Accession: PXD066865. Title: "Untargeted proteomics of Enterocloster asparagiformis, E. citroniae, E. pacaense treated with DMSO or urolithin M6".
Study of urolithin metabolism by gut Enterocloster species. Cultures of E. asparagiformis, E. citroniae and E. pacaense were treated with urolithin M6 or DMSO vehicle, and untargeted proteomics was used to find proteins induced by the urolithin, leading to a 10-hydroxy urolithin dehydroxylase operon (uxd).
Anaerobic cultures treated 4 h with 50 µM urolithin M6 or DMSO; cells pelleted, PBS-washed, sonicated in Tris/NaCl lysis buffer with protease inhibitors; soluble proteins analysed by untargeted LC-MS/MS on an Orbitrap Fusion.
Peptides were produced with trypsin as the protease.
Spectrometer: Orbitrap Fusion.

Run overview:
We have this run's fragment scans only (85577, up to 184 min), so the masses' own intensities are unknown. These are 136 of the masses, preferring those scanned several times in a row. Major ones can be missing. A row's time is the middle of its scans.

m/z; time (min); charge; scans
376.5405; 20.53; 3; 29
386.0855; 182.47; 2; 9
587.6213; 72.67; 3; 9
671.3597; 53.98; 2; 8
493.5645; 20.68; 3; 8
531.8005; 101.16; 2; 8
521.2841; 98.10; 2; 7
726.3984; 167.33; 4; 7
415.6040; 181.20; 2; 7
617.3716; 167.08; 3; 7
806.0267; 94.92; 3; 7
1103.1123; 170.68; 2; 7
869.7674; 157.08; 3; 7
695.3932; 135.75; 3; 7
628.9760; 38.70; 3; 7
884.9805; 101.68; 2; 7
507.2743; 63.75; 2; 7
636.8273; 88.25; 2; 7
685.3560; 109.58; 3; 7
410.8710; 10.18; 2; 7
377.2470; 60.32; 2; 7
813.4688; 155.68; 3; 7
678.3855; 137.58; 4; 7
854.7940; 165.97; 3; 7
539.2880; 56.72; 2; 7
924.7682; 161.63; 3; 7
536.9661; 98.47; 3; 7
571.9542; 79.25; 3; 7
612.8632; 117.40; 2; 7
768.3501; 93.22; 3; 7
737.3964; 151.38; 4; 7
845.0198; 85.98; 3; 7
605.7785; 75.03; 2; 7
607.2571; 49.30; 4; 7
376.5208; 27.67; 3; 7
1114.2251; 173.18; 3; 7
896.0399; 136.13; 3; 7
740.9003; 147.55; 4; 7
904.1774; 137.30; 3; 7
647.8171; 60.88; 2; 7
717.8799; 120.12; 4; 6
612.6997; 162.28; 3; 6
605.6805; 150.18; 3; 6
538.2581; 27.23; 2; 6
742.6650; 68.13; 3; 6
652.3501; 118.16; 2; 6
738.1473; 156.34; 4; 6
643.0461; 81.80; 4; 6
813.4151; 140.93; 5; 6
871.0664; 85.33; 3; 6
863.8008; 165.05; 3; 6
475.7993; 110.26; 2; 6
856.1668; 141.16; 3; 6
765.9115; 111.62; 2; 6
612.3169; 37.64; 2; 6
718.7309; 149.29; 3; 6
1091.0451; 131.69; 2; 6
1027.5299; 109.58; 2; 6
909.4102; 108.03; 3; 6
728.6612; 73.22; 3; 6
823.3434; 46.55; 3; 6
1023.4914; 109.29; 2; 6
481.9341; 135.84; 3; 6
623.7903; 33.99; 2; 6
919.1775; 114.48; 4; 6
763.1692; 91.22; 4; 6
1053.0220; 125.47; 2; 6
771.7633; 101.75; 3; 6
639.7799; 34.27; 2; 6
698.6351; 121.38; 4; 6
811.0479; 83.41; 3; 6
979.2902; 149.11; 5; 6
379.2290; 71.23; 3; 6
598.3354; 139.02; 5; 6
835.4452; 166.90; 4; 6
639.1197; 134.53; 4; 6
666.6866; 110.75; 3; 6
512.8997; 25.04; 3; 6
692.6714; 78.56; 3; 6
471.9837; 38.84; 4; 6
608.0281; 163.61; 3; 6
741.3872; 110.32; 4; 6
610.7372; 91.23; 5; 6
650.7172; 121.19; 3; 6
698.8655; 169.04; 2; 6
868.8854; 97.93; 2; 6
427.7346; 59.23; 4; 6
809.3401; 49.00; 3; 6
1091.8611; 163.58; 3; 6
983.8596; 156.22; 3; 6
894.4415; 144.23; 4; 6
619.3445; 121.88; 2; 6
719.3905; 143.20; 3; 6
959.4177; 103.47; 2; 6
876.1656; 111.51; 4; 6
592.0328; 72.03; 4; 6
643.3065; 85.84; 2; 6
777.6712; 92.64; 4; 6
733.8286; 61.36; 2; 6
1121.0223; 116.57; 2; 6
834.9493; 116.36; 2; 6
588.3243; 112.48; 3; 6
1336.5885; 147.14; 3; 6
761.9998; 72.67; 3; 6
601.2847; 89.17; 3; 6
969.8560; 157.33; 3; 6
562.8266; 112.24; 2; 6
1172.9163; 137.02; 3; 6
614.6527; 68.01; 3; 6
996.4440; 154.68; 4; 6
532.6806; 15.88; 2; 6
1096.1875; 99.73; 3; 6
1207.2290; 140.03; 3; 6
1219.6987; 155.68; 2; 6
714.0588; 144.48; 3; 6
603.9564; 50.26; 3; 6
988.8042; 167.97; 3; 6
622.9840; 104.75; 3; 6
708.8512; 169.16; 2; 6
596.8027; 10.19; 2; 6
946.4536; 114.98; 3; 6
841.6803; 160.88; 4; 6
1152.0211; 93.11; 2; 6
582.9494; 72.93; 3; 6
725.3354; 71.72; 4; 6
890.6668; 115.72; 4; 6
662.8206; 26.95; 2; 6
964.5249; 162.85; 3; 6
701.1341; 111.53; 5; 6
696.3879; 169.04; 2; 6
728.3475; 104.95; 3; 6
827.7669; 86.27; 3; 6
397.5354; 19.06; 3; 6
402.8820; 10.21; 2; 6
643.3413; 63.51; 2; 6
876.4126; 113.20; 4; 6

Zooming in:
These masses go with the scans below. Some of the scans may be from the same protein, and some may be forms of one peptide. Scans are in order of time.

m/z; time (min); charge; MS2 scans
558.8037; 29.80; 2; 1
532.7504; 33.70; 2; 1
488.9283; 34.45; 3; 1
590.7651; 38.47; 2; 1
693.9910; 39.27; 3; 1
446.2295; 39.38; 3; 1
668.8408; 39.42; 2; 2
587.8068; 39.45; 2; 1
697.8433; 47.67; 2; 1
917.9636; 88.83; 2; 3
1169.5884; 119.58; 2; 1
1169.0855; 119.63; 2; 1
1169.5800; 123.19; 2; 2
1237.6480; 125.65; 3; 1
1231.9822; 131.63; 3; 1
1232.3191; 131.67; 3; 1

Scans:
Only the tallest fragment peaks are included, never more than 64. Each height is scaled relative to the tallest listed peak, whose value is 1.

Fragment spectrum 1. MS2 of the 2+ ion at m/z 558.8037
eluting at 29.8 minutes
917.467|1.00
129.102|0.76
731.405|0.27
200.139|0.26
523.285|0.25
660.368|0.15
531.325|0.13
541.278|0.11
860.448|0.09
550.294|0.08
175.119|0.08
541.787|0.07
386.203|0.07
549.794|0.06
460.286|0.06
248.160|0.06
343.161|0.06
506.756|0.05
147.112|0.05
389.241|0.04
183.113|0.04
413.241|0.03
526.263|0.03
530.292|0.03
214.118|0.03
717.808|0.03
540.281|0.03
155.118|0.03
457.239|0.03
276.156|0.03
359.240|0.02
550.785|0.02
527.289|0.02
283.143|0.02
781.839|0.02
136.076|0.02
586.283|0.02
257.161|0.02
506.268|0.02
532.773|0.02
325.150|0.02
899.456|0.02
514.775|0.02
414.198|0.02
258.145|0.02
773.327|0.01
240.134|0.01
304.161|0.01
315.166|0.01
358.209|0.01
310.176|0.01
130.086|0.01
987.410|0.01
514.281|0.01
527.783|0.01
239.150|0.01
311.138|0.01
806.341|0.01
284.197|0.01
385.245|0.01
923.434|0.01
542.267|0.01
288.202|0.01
Best hit: AKGEAEATAIR (prob. 0.99)
Protein: Flotillin (ABID13_003484, A0ABV2G0M6, Enterocloster citroniae)
Assignments:
- 917.47: y9
- 731.41: y7
- 200.14: b2
- 523.29: y10++
- 660.37: y6
- 531.33: y5
- 860.45: y8
- 550.29: p-NH3++
- 175.12: y1
- 386.20: b4
- 549.79: p-H2O++
- 460.29: y4
- 183.11: b2-NH3
- 457.24: b5
- 359.24: y3
- 586.28: b6
- 257.16: b3
- 899.46: y9-H2O
- 514.78: y10-NH3++
- 240.13: b3-NH3
- 315.17: internal-KGE
- 358.21: a4
- 514.28: y10-H2O++
- 239.15: b3-H2O
- 288.20: y2

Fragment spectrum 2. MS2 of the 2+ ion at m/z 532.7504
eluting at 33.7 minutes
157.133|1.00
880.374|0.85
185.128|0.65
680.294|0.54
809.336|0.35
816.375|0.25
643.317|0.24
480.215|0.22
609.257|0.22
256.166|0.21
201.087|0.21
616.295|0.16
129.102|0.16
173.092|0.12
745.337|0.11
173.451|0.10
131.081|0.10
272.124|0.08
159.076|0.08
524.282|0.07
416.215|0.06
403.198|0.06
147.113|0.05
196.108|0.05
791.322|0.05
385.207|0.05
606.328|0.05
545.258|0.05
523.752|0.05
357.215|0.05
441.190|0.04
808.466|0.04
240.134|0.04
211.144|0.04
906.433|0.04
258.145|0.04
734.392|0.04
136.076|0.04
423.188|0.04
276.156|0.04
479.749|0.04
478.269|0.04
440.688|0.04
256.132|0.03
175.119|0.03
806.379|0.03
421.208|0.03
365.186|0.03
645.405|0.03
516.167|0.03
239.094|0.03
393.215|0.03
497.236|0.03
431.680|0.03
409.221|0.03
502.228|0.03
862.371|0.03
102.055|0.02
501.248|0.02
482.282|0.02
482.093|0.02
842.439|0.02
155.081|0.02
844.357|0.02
Best hit: ALAEAEGM(ox)EK (prob. 0.99)
Protein: Flotillin (ABID13_003484, A0ABV2G0M6, Enterocloster citroniae)
Assignments:
- 157.13: a2
- 880.37: y8
- 185.13: b2
- 680.29: y6
- 809.34: y7
- 816.38: y8-CH4SO
- 480.22: y4
- 609.26: y5
- 256.17: b3
- 201.09: internal-AE
- 616.30: y6-CH4SO
- 129.10: y1-H2O
- 173.09: internal-AE-CO
- 745.34: y7-CH4SO
- 272.12: internal-AEA
- 416.22: y4-CH4SO
- 147.11: y1
- 791.32: y7-H2O
- 385.21: b4
- 545.26: y5-CH4SO
- 523.75: p-H2O++
- 357.22: a4
- 258.15: y2-H2O
- 423.19: y3
- 276.16: y2
- 440.69: y8++
- 497.24: y9++
- 431.68: y8-H2O++
- 862.37: y8-H2O
- 102.06: immonium E

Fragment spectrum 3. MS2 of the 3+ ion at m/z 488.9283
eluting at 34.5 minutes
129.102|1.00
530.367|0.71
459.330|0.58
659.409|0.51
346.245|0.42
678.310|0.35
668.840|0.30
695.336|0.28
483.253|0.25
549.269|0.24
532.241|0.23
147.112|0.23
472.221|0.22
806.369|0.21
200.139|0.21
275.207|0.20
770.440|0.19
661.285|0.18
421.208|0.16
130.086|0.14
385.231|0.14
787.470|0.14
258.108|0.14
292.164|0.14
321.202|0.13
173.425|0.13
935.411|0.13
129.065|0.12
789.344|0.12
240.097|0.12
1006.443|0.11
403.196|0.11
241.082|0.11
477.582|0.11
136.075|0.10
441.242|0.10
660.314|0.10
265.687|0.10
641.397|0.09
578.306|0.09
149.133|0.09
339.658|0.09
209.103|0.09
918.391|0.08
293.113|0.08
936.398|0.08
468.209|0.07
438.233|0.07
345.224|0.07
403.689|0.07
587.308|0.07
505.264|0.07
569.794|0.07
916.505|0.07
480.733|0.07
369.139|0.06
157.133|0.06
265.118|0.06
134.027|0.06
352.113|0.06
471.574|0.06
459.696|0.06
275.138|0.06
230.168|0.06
Best hit: KYEQEQEALAKK (prob. 0.99)
Protein: Flotillin (ABID13_003484, A0ABV2G0M6, Enterocloster citroniae)
Assignments:
- 129.10: y1-H2O
- 530.37: y5
- 459.33: y4
- 659.41: y6
- 346.25: y3
- 678.31: b5
- 668.84: y11++
- 483.25: p-NH3+++
- 549.27: b4
- 532.24: b4-NH3
- 147.11: y1
- 806.37: b6
- 200.14: internal-AK
- 275.21: y2
- 770.44: y7-NH3
- 661.29: b5-NH3
- 421.21: b3
- 130.09: y1-NH3
- 385.23: y7-H2O++
- 787.47: y7
- 258.11: internal-EQ
- 292.16: b2
- 321.20: y6-H2O++
- 935.41: b7
- 789.34: b6-NH3
- 240.10: internal-EQ-H2O
- 1006.44: b8
- 403.20: b3-H2O
- 136.08: immonium Y
- 265.69: y5++
- 641.40: y6-H2O
- 578.31: y10-H2O++
- 339.66: b5++
- 918.39: b7-NH3
- 293.11: internal-YE
- 468.21: b7++
- 403.69: b6++
- 587.31: y10++
- 916.51: y8
- 265.12: internal-YE-CO
- 459.70: b7-NH3++
- 275.14: b4++
- 230.17: y4++

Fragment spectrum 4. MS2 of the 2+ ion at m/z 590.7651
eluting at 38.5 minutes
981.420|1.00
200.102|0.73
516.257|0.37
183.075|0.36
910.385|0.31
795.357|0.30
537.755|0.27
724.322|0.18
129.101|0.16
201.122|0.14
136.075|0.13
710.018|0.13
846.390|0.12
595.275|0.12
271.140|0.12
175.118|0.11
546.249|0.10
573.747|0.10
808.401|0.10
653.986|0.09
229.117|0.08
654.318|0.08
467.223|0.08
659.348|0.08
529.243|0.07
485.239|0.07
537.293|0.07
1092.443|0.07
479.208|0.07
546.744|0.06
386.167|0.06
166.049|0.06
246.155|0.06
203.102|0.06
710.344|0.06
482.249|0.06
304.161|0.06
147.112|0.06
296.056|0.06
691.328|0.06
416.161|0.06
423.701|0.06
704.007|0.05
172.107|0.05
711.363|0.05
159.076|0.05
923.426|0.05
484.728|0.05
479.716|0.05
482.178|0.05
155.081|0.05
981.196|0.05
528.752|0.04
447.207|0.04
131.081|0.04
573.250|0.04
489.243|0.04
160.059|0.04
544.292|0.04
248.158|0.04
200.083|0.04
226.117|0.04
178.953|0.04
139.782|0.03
Best hit: AQADAEQYER (prob. 0.99)
Protein: Flotillin (ABID13_003484, A0ABV2G0M6, Enterocloster citroniae)
Assignments:
- 981.42: y8
- 200.10: b2
- 183.08: b2-NH3
- 910.39: y7
- 795.36: y6
- 724.32: y5
- 136.08: immonium Y
- 595.28: y4
- 271.14: b3
- 175.12: y1
- 467.22: y3
- 386.17: b4
- 304.16: y2
- 172.11: a2

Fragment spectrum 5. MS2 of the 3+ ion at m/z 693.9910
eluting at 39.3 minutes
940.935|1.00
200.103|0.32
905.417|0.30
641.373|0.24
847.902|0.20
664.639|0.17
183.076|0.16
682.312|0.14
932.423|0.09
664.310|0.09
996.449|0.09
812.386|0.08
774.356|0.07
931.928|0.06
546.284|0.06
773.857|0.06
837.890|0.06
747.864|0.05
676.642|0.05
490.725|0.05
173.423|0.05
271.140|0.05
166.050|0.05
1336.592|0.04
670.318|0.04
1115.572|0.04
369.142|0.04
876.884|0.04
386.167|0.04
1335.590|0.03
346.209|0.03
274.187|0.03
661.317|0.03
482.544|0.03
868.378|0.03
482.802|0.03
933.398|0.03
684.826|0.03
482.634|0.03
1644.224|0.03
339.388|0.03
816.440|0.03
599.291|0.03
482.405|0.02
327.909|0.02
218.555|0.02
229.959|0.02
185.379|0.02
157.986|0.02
Compared with scan 4, the neutral mass is about 899.44 Da heavier. Shared peaks include scan 4's b2, b3 and b4.
Best hit: AQADAEQYEREKDAEAQK (prob. 0.90)
Protein: Flotillin (ABID13_003484, A0ABV2G0M6, Enterocloster citroniae)
Assignments:
- 940.94: y16++
- 200.10: b2
- 905.42: y15++
- 847.90: y14++
- 183.08: b2-NH3
- 932.42: y16-NH3++
- 996.45: y17-NH3++
- 812.39: y13++
- 931.93: y16-H2O++
- 546.28: y5
- 747.86: y12++
- 271.14: b3
- 369.14: b4-NH3
- 386.17: b4
- 346.21: y3
- 661.32: y6

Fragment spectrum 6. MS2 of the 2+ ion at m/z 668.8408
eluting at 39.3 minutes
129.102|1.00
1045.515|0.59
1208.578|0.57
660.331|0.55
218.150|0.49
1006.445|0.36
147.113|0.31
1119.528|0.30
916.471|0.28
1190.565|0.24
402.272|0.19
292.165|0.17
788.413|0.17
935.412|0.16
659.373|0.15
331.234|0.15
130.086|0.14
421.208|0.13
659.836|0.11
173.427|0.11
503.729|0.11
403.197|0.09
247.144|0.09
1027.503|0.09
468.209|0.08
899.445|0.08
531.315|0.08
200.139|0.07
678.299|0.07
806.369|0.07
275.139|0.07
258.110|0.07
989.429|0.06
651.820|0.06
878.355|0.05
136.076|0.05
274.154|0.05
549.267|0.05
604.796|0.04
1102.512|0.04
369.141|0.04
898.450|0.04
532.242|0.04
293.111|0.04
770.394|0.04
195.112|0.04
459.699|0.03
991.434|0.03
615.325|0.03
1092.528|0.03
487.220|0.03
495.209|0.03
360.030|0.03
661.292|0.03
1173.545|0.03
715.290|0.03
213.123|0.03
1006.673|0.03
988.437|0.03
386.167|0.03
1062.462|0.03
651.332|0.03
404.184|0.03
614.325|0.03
Compared with scan 3, this peptide measures about 128.10 Da lighter. Shared peaks include scan 3's b2, b3, b4, b6, b7, b7++, b8 and y1. Shifted by that mass: that scan's y3 to 218.15 (y2 here), y4 to 331.23 (y3 here), y5 to 402.27 (y4 here), y6 to 531.32 (y5 here), y7 to 659.37 (y6 here).
Best hit: KYEQEQEALAK (prob. 0.99)
Protein: Flotillin (ABID13_003484, A0ABV2G0M6, Enterocloster citroniae)
Assignments:
- 129.10: y1-H2O
- 1045.52: y9
- 1208.58: y10
- 660.33: p-NH3++
- 218.15: y2
- 1006.45: b8
- 147.11: y1
- 1119.53: b9
- 916.47: y8
- 1190.57: b10
- 402.27: y4
- 292.17: b2
- 788.41: y7
- 935.41: b7
- 659.37: y6
- 331.23: y3
- 130.09: y1-NH3
- 421.21: b3
- 659.84: p-H2O++
- 503.73: b8++
- 403.20: b3-H2O
- 1027.50: y9-H2O
- 468.21: b7++
- 899.45: y8-NH3
- 531.32: y5
- 200.14: y2-H2O
- 806.37: b6
- 275.14: b2-NH3
- 258.11: internal-EQ
- 989.43: b8-NH3
- 136.08: immonium Y
- 274.15: b2-H2O
- 549.27: b4
- 604.80: y10++
- 1102.51: b9-NH3
- 532.24: b4-NH3
- 293.11: internal-YE
- 459.70: b7-NH3++
- 495.21: b8-NH3++
- 1173.55: b10-NH3
- 988.44: b8-H2O
- 386.17: internal-QEQ
- 404.18: b3-NH3

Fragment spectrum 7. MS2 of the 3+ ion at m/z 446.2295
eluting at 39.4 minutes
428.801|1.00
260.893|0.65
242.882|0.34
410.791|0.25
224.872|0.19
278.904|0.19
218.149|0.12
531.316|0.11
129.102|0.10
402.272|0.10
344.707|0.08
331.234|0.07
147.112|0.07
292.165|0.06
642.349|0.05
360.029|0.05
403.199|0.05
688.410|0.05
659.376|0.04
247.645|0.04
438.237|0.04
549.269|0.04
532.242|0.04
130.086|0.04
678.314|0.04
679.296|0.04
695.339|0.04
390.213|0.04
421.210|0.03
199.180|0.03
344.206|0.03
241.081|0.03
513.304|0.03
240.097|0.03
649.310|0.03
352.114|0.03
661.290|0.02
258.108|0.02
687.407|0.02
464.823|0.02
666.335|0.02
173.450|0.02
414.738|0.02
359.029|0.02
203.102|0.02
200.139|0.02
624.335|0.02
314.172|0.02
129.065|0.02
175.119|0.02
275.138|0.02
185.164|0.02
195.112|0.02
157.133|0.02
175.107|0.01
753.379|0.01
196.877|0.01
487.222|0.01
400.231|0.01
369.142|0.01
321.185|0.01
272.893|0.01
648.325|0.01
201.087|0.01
Same neutral mass as scan 6, at another charge and at about the same time. Recurring here: scan 6's b3, b4, y1, y2, y3, y4, y5 and y6.
Best hit: KYEQEQEALAK (prob. 0.99)
Protein: Flotillin (ABID13_003484, A0ABV2G0M6, Enterocloster citroniae)
Assignments:
- 218.15: y2
- 531.32: y5
- 129.10: y1-H2O
- 402.27: y4
- 331.23: y3
- 147.11: y1
- 292.17: b2
- 642.35: y6-NH3
- 403.20: b3-H2O
- 659.38: y6
- 549.27: b4
- 532.24: b4-NH3
- 130.09: y1-NH3
- 678.31: b5
- 421.21: b3
- 513.30: y5-H2O
- 661.29: b5-NH3
- 200.14: y2-H2O
- 314.17: internal-EAL
- 275.14: b4++
- 321.19: y6-H2O++

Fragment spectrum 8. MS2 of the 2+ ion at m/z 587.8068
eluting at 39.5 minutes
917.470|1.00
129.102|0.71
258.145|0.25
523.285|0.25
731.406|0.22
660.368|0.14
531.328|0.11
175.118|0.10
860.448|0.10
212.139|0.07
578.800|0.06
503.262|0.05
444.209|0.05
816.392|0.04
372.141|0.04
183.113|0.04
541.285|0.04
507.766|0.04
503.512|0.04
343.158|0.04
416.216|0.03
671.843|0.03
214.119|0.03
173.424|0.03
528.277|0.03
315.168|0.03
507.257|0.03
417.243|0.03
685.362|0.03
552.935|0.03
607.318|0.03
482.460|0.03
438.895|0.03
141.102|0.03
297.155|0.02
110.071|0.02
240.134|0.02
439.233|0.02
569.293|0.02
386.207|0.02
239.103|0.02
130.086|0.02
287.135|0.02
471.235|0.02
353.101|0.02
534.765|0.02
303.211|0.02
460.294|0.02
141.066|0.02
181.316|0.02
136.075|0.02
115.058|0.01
Compared with scan 1, this peptide measures about 58.01 Da heavier. The peaks in common include that scan's y1, y5, y6, y7, y8 and y9. Shifted by that mass: scan 1's b2 to 258.15, b3 to 315.17, b4 to 444.21.
Best hit: AK(cm)GEAEATAIR (prob. 0.55)
Protein: Flotillin (ABID13_003484, A0ABV2G0M6, Enterocloster citroniae), if the peptide is right
Assignments:
- 917.47: y9
- 258.15: b2
- 731.41: y7
- 660.37: y6
- 531.33: y5
- 175.12: y1
- 860.45: y8
- 578.80: p-H2O++
- 444.21: b4
- 416.22: a4
- 315.17: b3
- 297.16: b3-H2O
- 240.13: b2-H2O

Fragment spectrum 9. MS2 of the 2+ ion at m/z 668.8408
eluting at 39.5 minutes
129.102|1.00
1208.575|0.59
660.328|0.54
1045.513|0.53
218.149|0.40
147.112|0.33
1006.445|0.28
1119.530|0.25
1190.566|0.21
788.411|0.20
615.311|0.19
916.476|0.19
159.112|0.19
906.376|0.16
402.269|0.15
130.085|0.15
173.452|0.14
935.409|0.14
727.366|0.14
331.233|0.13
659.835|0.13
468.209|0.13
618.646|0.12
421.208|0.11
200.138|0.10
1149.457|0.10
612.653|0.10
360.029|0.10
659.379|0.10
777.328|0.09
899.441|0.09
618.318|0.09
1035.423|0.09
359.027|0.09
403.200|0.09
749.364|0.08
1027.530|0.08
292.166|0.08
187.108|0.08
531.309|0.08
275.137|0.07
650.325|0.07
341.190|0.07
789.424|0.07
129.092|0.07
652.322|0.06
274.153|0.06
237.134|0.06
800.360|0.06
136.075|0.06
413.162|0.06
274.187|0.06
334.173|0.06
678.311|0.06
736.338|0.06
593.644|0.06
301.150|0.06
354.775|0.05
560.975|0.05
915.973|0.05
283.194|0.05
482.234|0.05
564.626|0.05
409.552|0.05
Same precursor as scan 6 and at about the same time. Recurring here: scan 6's y3, y4, y5, y6, y7, y8, y9 and y10.
Best hit: KYEQEQEALAK (prob. 0.99)
Protein: Flotillin (ABID13_003484, A0ABV2G0M6, Enterocloster citroniae)
Assignments:
- 129.10: y1-H2O
- 1208.58: y10
- 660.33: p-NH3++
- 1045.51: y9
- 218.15: y2
- 147.11: y1
- 1006.45: b8
- 1119.53: b9
- 1190.57: b10
- 788.41: y7
- 916.48: y8
- 402.27: y4
- 130.09: y1-NH3
- 935.41: b7
- 331.23: y3
- 659.84: p-H2O++
- 468.21: b7++
- 421.21: b3
- 200.14: y2-H2O
- 659.38: y6
- 899.44: y8-NH3
- 403.20: b3-H2O
- 292.17: b2
- 531.31: y5
- 275.14: b2-NH3
- 274.15: b2-H2O
- 136.08: immonium Y
- 678.31: b5

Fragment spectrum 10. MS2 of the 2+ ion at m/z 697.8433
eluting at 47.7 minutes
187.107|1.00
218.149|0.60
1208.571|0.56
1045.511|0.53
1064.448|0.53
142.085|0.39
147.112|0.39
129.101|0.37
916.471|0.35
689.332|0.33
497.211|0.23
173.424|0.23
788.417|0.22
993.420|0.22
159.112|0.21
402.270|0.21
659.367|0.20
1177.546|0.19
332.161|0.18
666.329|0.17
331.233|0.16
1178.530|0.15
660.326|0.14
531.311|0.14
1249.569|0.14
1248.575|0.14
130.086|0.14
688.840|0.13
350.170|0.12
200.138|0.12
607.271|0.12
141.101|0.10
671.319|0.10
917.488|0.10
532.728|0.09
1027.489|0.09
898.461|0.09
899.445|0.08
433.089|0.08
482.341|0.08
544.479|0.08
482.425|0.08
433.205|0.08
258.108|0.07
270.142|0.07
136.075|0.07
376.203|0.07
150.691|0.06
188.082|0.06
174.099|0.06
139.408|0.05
Against scan 6, the neutral mass is about 58.01 Da heavier. Recurring here: that scan's y3, y4, y5, y6, y7, y8, y9 and y10. Shifted by that mass, divided by the ion's charge: that scan's b2 to 350.17, b4 to 607.27, b7 to 993.42, b7++ to 497.21, b8 to 1064.45.
Best hit: K(cm)YEQEQEALAK (prob. 0.75)
Protein: Flotillin (ABID13_003484, A0ABV2G0M6, Enterocloster citroniae), if the peptide is right
Assignments:
- 218.15: y2
- 1208.57: y10
- 1045.51: y9
- 1064.45: b8
- 147.11: y1
- 129.10: y1-H2O
- 916.47: y8
- 689.33: p-NH3++
- 497.21: b7++
- 788.42: y7
- 993.42: b7
- 159.11: a1
- 402.27: y4
- 659.37: y6
- 1177.55: b9
- 332.16: b2-H2O
- 331.23: y3
- 531.31: y5
- 1249.57: b10 iso1
- 1248.58: b10
- 130.09: y1-NH3
- 688.84: p-H2O++
- 350.17: b2
- 200.14: y2-H2O
- 607.27: b4
- 532.73: b8++
- 898.46: y8-H2O
- 899.45: y8-NH3
- 258.11: internal-EQ
- 136.08: immonium Y

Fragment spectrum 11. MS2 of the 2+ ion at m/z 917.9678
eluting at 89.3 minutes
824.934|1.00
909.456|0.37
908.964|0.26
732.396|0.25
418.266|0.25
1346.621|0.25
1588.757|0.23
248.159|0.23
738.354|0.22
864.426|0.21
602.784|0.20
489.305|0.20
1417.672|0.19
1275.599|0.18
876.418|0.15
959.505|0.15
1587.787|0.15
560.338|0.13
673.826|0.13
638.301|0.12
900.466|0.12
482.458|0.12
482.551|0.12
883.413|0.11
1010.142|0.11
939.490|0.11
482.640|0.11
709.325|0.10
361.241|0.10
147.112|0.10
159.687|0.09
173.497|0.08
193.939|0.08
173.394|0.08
Best hit: ADADRYAIEQAAAAGLTK (prob. 0.99)
Protein: Flotillin (ABID13_003484, A0ABV2G0M6, Enterocloster citroniae)
Assignments:
- 824.93: y16++
- 909.46: p-NH3++
- 908.96: p-H2O++
- 418.27: y4
- 1346.62: b13
- 248.16: y2
- 602.78: b11++
- 489.31: y5
- 1417.67: b14
- 1275.60: b12
- 876.42: b8
- 959.51: y10
- 1587.79: b16
- 560.34: y6
- 673.83: b13++
- 638.30: b12++
- 709.33: b14++
- 361.24: y3
- 147.11: y1

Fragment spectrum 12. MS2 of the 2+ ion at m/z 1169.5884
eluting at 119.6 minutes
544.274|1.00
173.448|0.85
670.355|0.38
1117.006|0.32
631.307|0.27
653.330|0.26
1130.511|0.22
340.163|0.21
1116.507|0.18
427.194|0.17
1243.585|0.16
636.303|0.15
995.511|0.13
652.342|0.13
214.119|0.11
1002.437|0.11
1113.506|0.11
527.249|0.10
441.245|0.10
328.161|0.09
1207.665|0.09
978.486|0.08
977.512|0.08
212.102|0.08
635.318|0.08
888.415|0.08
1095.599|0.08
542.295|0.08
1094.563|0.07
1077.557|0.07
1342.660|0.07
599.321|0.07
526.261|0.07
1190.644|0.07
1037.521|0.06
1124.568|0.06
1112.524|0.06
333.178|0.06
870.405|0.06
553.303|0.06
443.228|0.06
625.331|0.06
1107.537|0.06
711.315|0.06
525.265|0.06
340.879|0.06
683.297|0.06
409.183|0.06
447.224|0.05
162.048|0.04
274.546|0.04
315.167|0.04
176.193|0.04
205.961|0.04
Best hit: NVNLTGAPDIVIGANGEASPNQSV at M+1 (prob. 0.99)
Protein: Flotillin (ABID13_003484, A0ABV2G0M6, Enterocloster citroniae)
Assignments:
- 544.27: y5
- 670.36: b7
- 631.31: y6
- 653.33: b7-NH3
- 1130.51: y12
- 340.16: internal-PNQ
- 427.19: internal-SPNQ
- 1243.59: y13
- 995.51: b10
- 652.34: b7-H2O
- 214.12: b2
- 1002.44: y10
- 527.25: y5-NH3
- 441.25: b4
- 328.16: b3
- 1207.67: b12
- 978.49: b10-NH3
- 977.51: b10-H2O
- 212.10: internal-PN
- 888.42: y9
- 542.30: b5
- 1077.56: b11-NH3
- 1342.66: y14
- 599.32: b6
- 526.26: y5-H2O
- 1190.64: b12-NH3
- 333.18: y3
- 870.41: y9-H2O
- 525.27: b5-NH3
- 447.22: y4
- 315.17: y3-H2O

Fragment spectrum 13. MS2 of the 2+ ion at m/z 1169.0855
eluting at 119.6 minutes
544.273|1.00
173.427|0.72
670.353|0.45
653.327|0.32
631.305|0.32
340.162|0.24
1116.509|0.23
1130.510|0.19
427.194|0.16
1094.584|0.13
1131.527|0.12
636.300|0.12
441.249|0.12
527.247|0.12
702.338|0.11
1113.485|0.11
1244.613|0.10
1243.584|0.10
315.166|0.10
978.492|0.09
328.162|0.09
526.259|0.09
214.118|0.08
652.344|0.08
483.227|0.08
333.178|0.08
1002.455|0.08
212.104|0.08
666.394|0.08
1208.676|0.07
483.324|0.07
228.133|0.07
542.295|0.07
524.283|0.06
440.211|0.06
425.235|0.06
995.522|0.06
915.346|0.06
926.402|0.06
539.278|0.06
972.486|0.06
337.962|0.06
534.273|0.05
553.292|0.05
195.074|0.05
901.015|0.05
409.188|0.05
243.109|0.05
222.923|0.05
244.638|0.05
Best hit: NVNLTGAPDIVIGANGEASPNQSV (prob. 0.99)
Protein: Flotillin (ABID13_003484, A0ABV2G0M6, Enterocloster citroniae)
Assignments:
- 544.27: y5
- 670.35: b7
- 653.33: b7-NH3
- 631.31: y6
- 340.16: internal-PNQ
- 1130.51: y12
- 427.19: internal-SPNQ
- 1094.58: b11
- 441.25: b4
- 527.25: y5-NH3
- 702.34: y7
- 1113.49: y12-NH3
- 1243.58: y13
- 315.17: y3-H2O
- 978.49: b10-NH3
- 328.16: b3
- 526.26: y5-H2O
- 214.12: b2
- 652.34: b7-H2O
- 333.18: y3
- 1002.46: y10
- 212.10: internal-PN
- 228.13: internal-NL
- 542.30: b5
- 524.28: b5-H2O
- 995.52: b10
- 243.11: internal-NQ

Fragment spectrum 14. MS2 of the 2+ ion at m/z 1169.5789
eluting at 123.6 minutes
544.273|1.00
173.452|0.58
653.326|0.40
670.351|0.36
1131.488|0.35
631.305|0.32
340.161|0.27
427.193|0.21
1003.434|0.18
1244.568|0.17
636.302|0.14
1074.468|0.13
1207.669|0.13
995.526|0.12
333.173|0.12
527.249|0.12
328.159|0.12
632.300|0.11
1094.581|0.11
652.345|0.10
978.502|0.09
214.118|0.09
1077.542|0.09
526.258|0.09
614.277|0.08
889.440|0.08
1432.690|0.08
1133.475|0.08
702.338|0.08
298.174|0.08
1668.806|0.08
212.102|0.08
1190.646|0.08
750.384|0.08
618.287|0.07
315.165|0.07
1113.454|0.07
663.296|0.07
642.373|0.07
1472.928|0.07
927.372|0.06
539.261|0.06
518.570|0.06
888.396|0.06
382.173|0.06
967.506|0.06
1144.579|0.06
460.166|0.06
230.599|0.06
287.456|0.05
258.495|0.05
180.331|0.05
Against scan 13, the neutral mass is about 0.99 Da heavier. The peaks in common include scan 13's b3, b7, b10, b11, y3, y5, y6 and y7. Moved by the same mass: that scan's y10 to 1003.43, y12 to 1131.49, y13 to 1244.57.
Best hit: NVNLTGAPDIVIGAN(deam)GEASPNQSV (prob. 0.98)
Protein: Flotillin (ABID13_003484, A0ABV2G0M6, Enterocloster citroniae)
Assignments:
- 544.27: y5
- 653.33: b7-NH3
- 670.35: b7
- 1131.49: y12
- 631.31: y6
- 340.16: internal-PNQ
- 427.19: internal-SPNQ
- 1003.43: y10
- 1244.57: y13
- 1074.47: y11
- 1207.67: b12
- 995.53: b10
- 333.17: y3
- 527.25: y5-NH3
- 328.16: b3
- 1094.58: b11
- 652.35: b7-H2O
- 214.12: b2
- 1077.54: b11-NH3
- 526.26: y5-H2O
- 614.28: y6-NH3
- 702.34: y7
- 1668.81: y17
- 212.10: internal-PN
- 1190.65: b12-NH3
- 750.38: b8-NH3
- 315.17: y3-H2O
- 888.40: y9

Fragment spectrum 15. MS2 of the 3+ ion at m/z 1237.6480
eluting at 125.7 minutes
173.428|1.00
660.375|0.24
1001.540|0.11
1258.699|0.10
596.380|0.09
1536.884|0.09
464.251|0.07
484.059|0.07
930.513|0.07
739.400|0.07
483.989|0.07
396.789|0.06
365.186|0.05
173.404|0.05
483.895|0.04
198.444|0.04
Best hit: IAEPLSQIDKITIIGGGGNDSESGVGSIAGNVPVVM(ox)AK at M+1 (prob. 0.60)
Protein: Flotillin (ABID13_003484, A0ABV2G0M6, Enterocloster citroniae), if the peptide is right
Assignments:
- 660.38: y6
- 1001.54: y10
- 1258.70: y13
- 596.38: y6-CH4SO
- 464.25: y4
- 930.51: y9
- 739.40: b7
- 365.19: y3

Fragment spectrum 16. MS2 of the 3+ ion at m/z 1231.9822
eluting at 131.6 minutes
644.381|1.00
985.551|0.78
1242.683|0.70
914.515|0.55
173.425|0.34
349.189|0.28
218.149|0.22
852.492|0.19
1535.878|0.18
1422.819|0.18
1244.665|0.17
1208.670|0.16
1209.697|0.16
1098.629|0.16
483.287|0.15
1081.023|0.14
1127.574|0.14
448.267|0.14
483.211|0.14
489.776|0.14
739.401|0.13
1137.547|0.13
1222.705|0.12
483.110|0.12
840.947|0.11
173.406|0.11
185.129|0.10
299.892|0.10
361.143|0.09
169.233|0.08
Best hit: IAEPLSQIDKITIIGGGGNDSESGVGSIAGNVPVVMAK (prob. 0.90)
Protein: Flotillin (ABID13_003484, A0ABV2G0M6, Enterocloster citroniae)
Assignments:
- 644.38: y6
- 985.55: y10
- 1242.68: y13
- 914.52: y9
- 349.19: y3
- 218.15: y2
- 852.49: b8
- 1535.88: b14
- 1422.82: b13
- 1208.67: b11
- 1098.63: y11
- 1127.57: y25-H2O++
- 448.27: y4
- 739.40: b7
- 185.13: b2

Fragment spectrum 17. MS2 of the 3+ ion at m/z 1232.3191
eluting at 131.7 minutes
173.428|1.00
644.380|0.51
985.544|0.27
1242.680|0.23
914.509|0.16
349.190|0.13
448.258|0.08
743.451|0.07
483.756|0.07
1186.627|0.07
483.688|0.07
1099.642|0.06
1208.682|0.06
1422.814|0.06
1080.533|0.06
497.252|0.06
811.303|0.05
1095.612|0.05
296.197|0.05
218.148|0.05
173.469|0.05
Best hit: IAEPLSQIDKITIIGGGGNDSESGVGSIAGNVPVVMAK at M+1 (prob. 0.90)
Protein: Flotillin (ABID13_003484, A0ABV2G0M6, Enterocloster citroniae)
Assignments:
- 644.38: y6
- 985.54: y10
- 1242.68: y13
- 914.51: y9
- 349.19: y3
- 448.26: y4
- 743.45: y7
- 1208.68: b11
- 1422.81: b13
- 1095.61: b10
- 296.20: internal-VPV
- 218.15: y2

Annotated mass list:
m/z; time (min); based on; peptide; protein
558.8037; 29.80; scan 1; AKGEAEATAIR; Flotillin (A0ABV2G0M6)
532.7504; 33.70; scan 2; ALAEAEGM(ox)EK; Flotillin (A0ABV2G0M6)
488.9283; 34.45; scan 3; KYEQEQEALAKK; Flotillin (A0ABV2G0M6)
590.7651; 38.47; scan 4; AQADAEQYER; Flotillin (A0ABV2G0M6)
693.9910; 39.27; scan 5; AQADAEQYEREKDAEAQK; Flotillin (A0ABV2G0M6)
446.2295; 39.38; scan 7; KYEQEQEALAK; Flotillin (A0ABV2G0M6)
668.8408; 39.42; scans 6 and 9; KYEQEQEALAK; Flotillin (A0ABV2G0M6)
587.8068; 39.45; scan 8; AK(cm)GEAEATAIR (uncertain); Flotillin (A0ABV2G0M6), if the peptide is right
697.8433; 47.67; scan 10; K(cm)YEQEQEALAK (uncertain); Flotillin (A0ABV2G0M6), if the peptide is right
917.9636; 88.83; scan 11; ADADRYAIEQAAAAGLTK; Flotillin (A0ABV2G0M6)
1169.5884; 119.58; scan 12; NVNLTGAPDIVIGANGEASPNQSV at M+1; Flotillin (A0ABV2G0M6)
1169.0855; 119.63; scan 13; NVNLTGAPDIVIGANGEASPNQSV; Flotillin (A0ABV2G0M6)
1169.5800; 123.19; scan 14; NVNLTGAPDIVIGAN(deam)GEASPNQSV; Flotillin (A0ABV2G0M6)
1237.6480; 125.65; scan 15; IAEPLSQIDKITIIGGGGNDSESGVGSIAGNVPVVM(ox)AK at M+1 (uncertain); Flotillin (A0ABV2G0M6), if the peptide is right
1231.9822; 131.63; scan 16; IAEPLSQIDKITIIGGGGNDSESGVGSIAGNVPVVMAK; Flotillin (A0ABV2G0M6)
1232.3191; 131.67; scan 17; IAEPLSQIDKITIIGGGGNDSESGVGSIAGNVPVVMAK at M+1; Flotillin (A0ABV2G0M6)

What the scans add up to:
- Scans 1, 2, 3, 4, 5, 6, 7, 9, 11, 12, 13, 14, 16 and 17: 9 peptides of Flotillin (ABID13_003484, A0ABV2G0M6, Enterocloster citroniae). These scans cover residues 312-329, 338-367, 386-396, 399-408, 436-473 and 502-525 of its 525 residues. Scans 8, 10 and 15 may belong here too.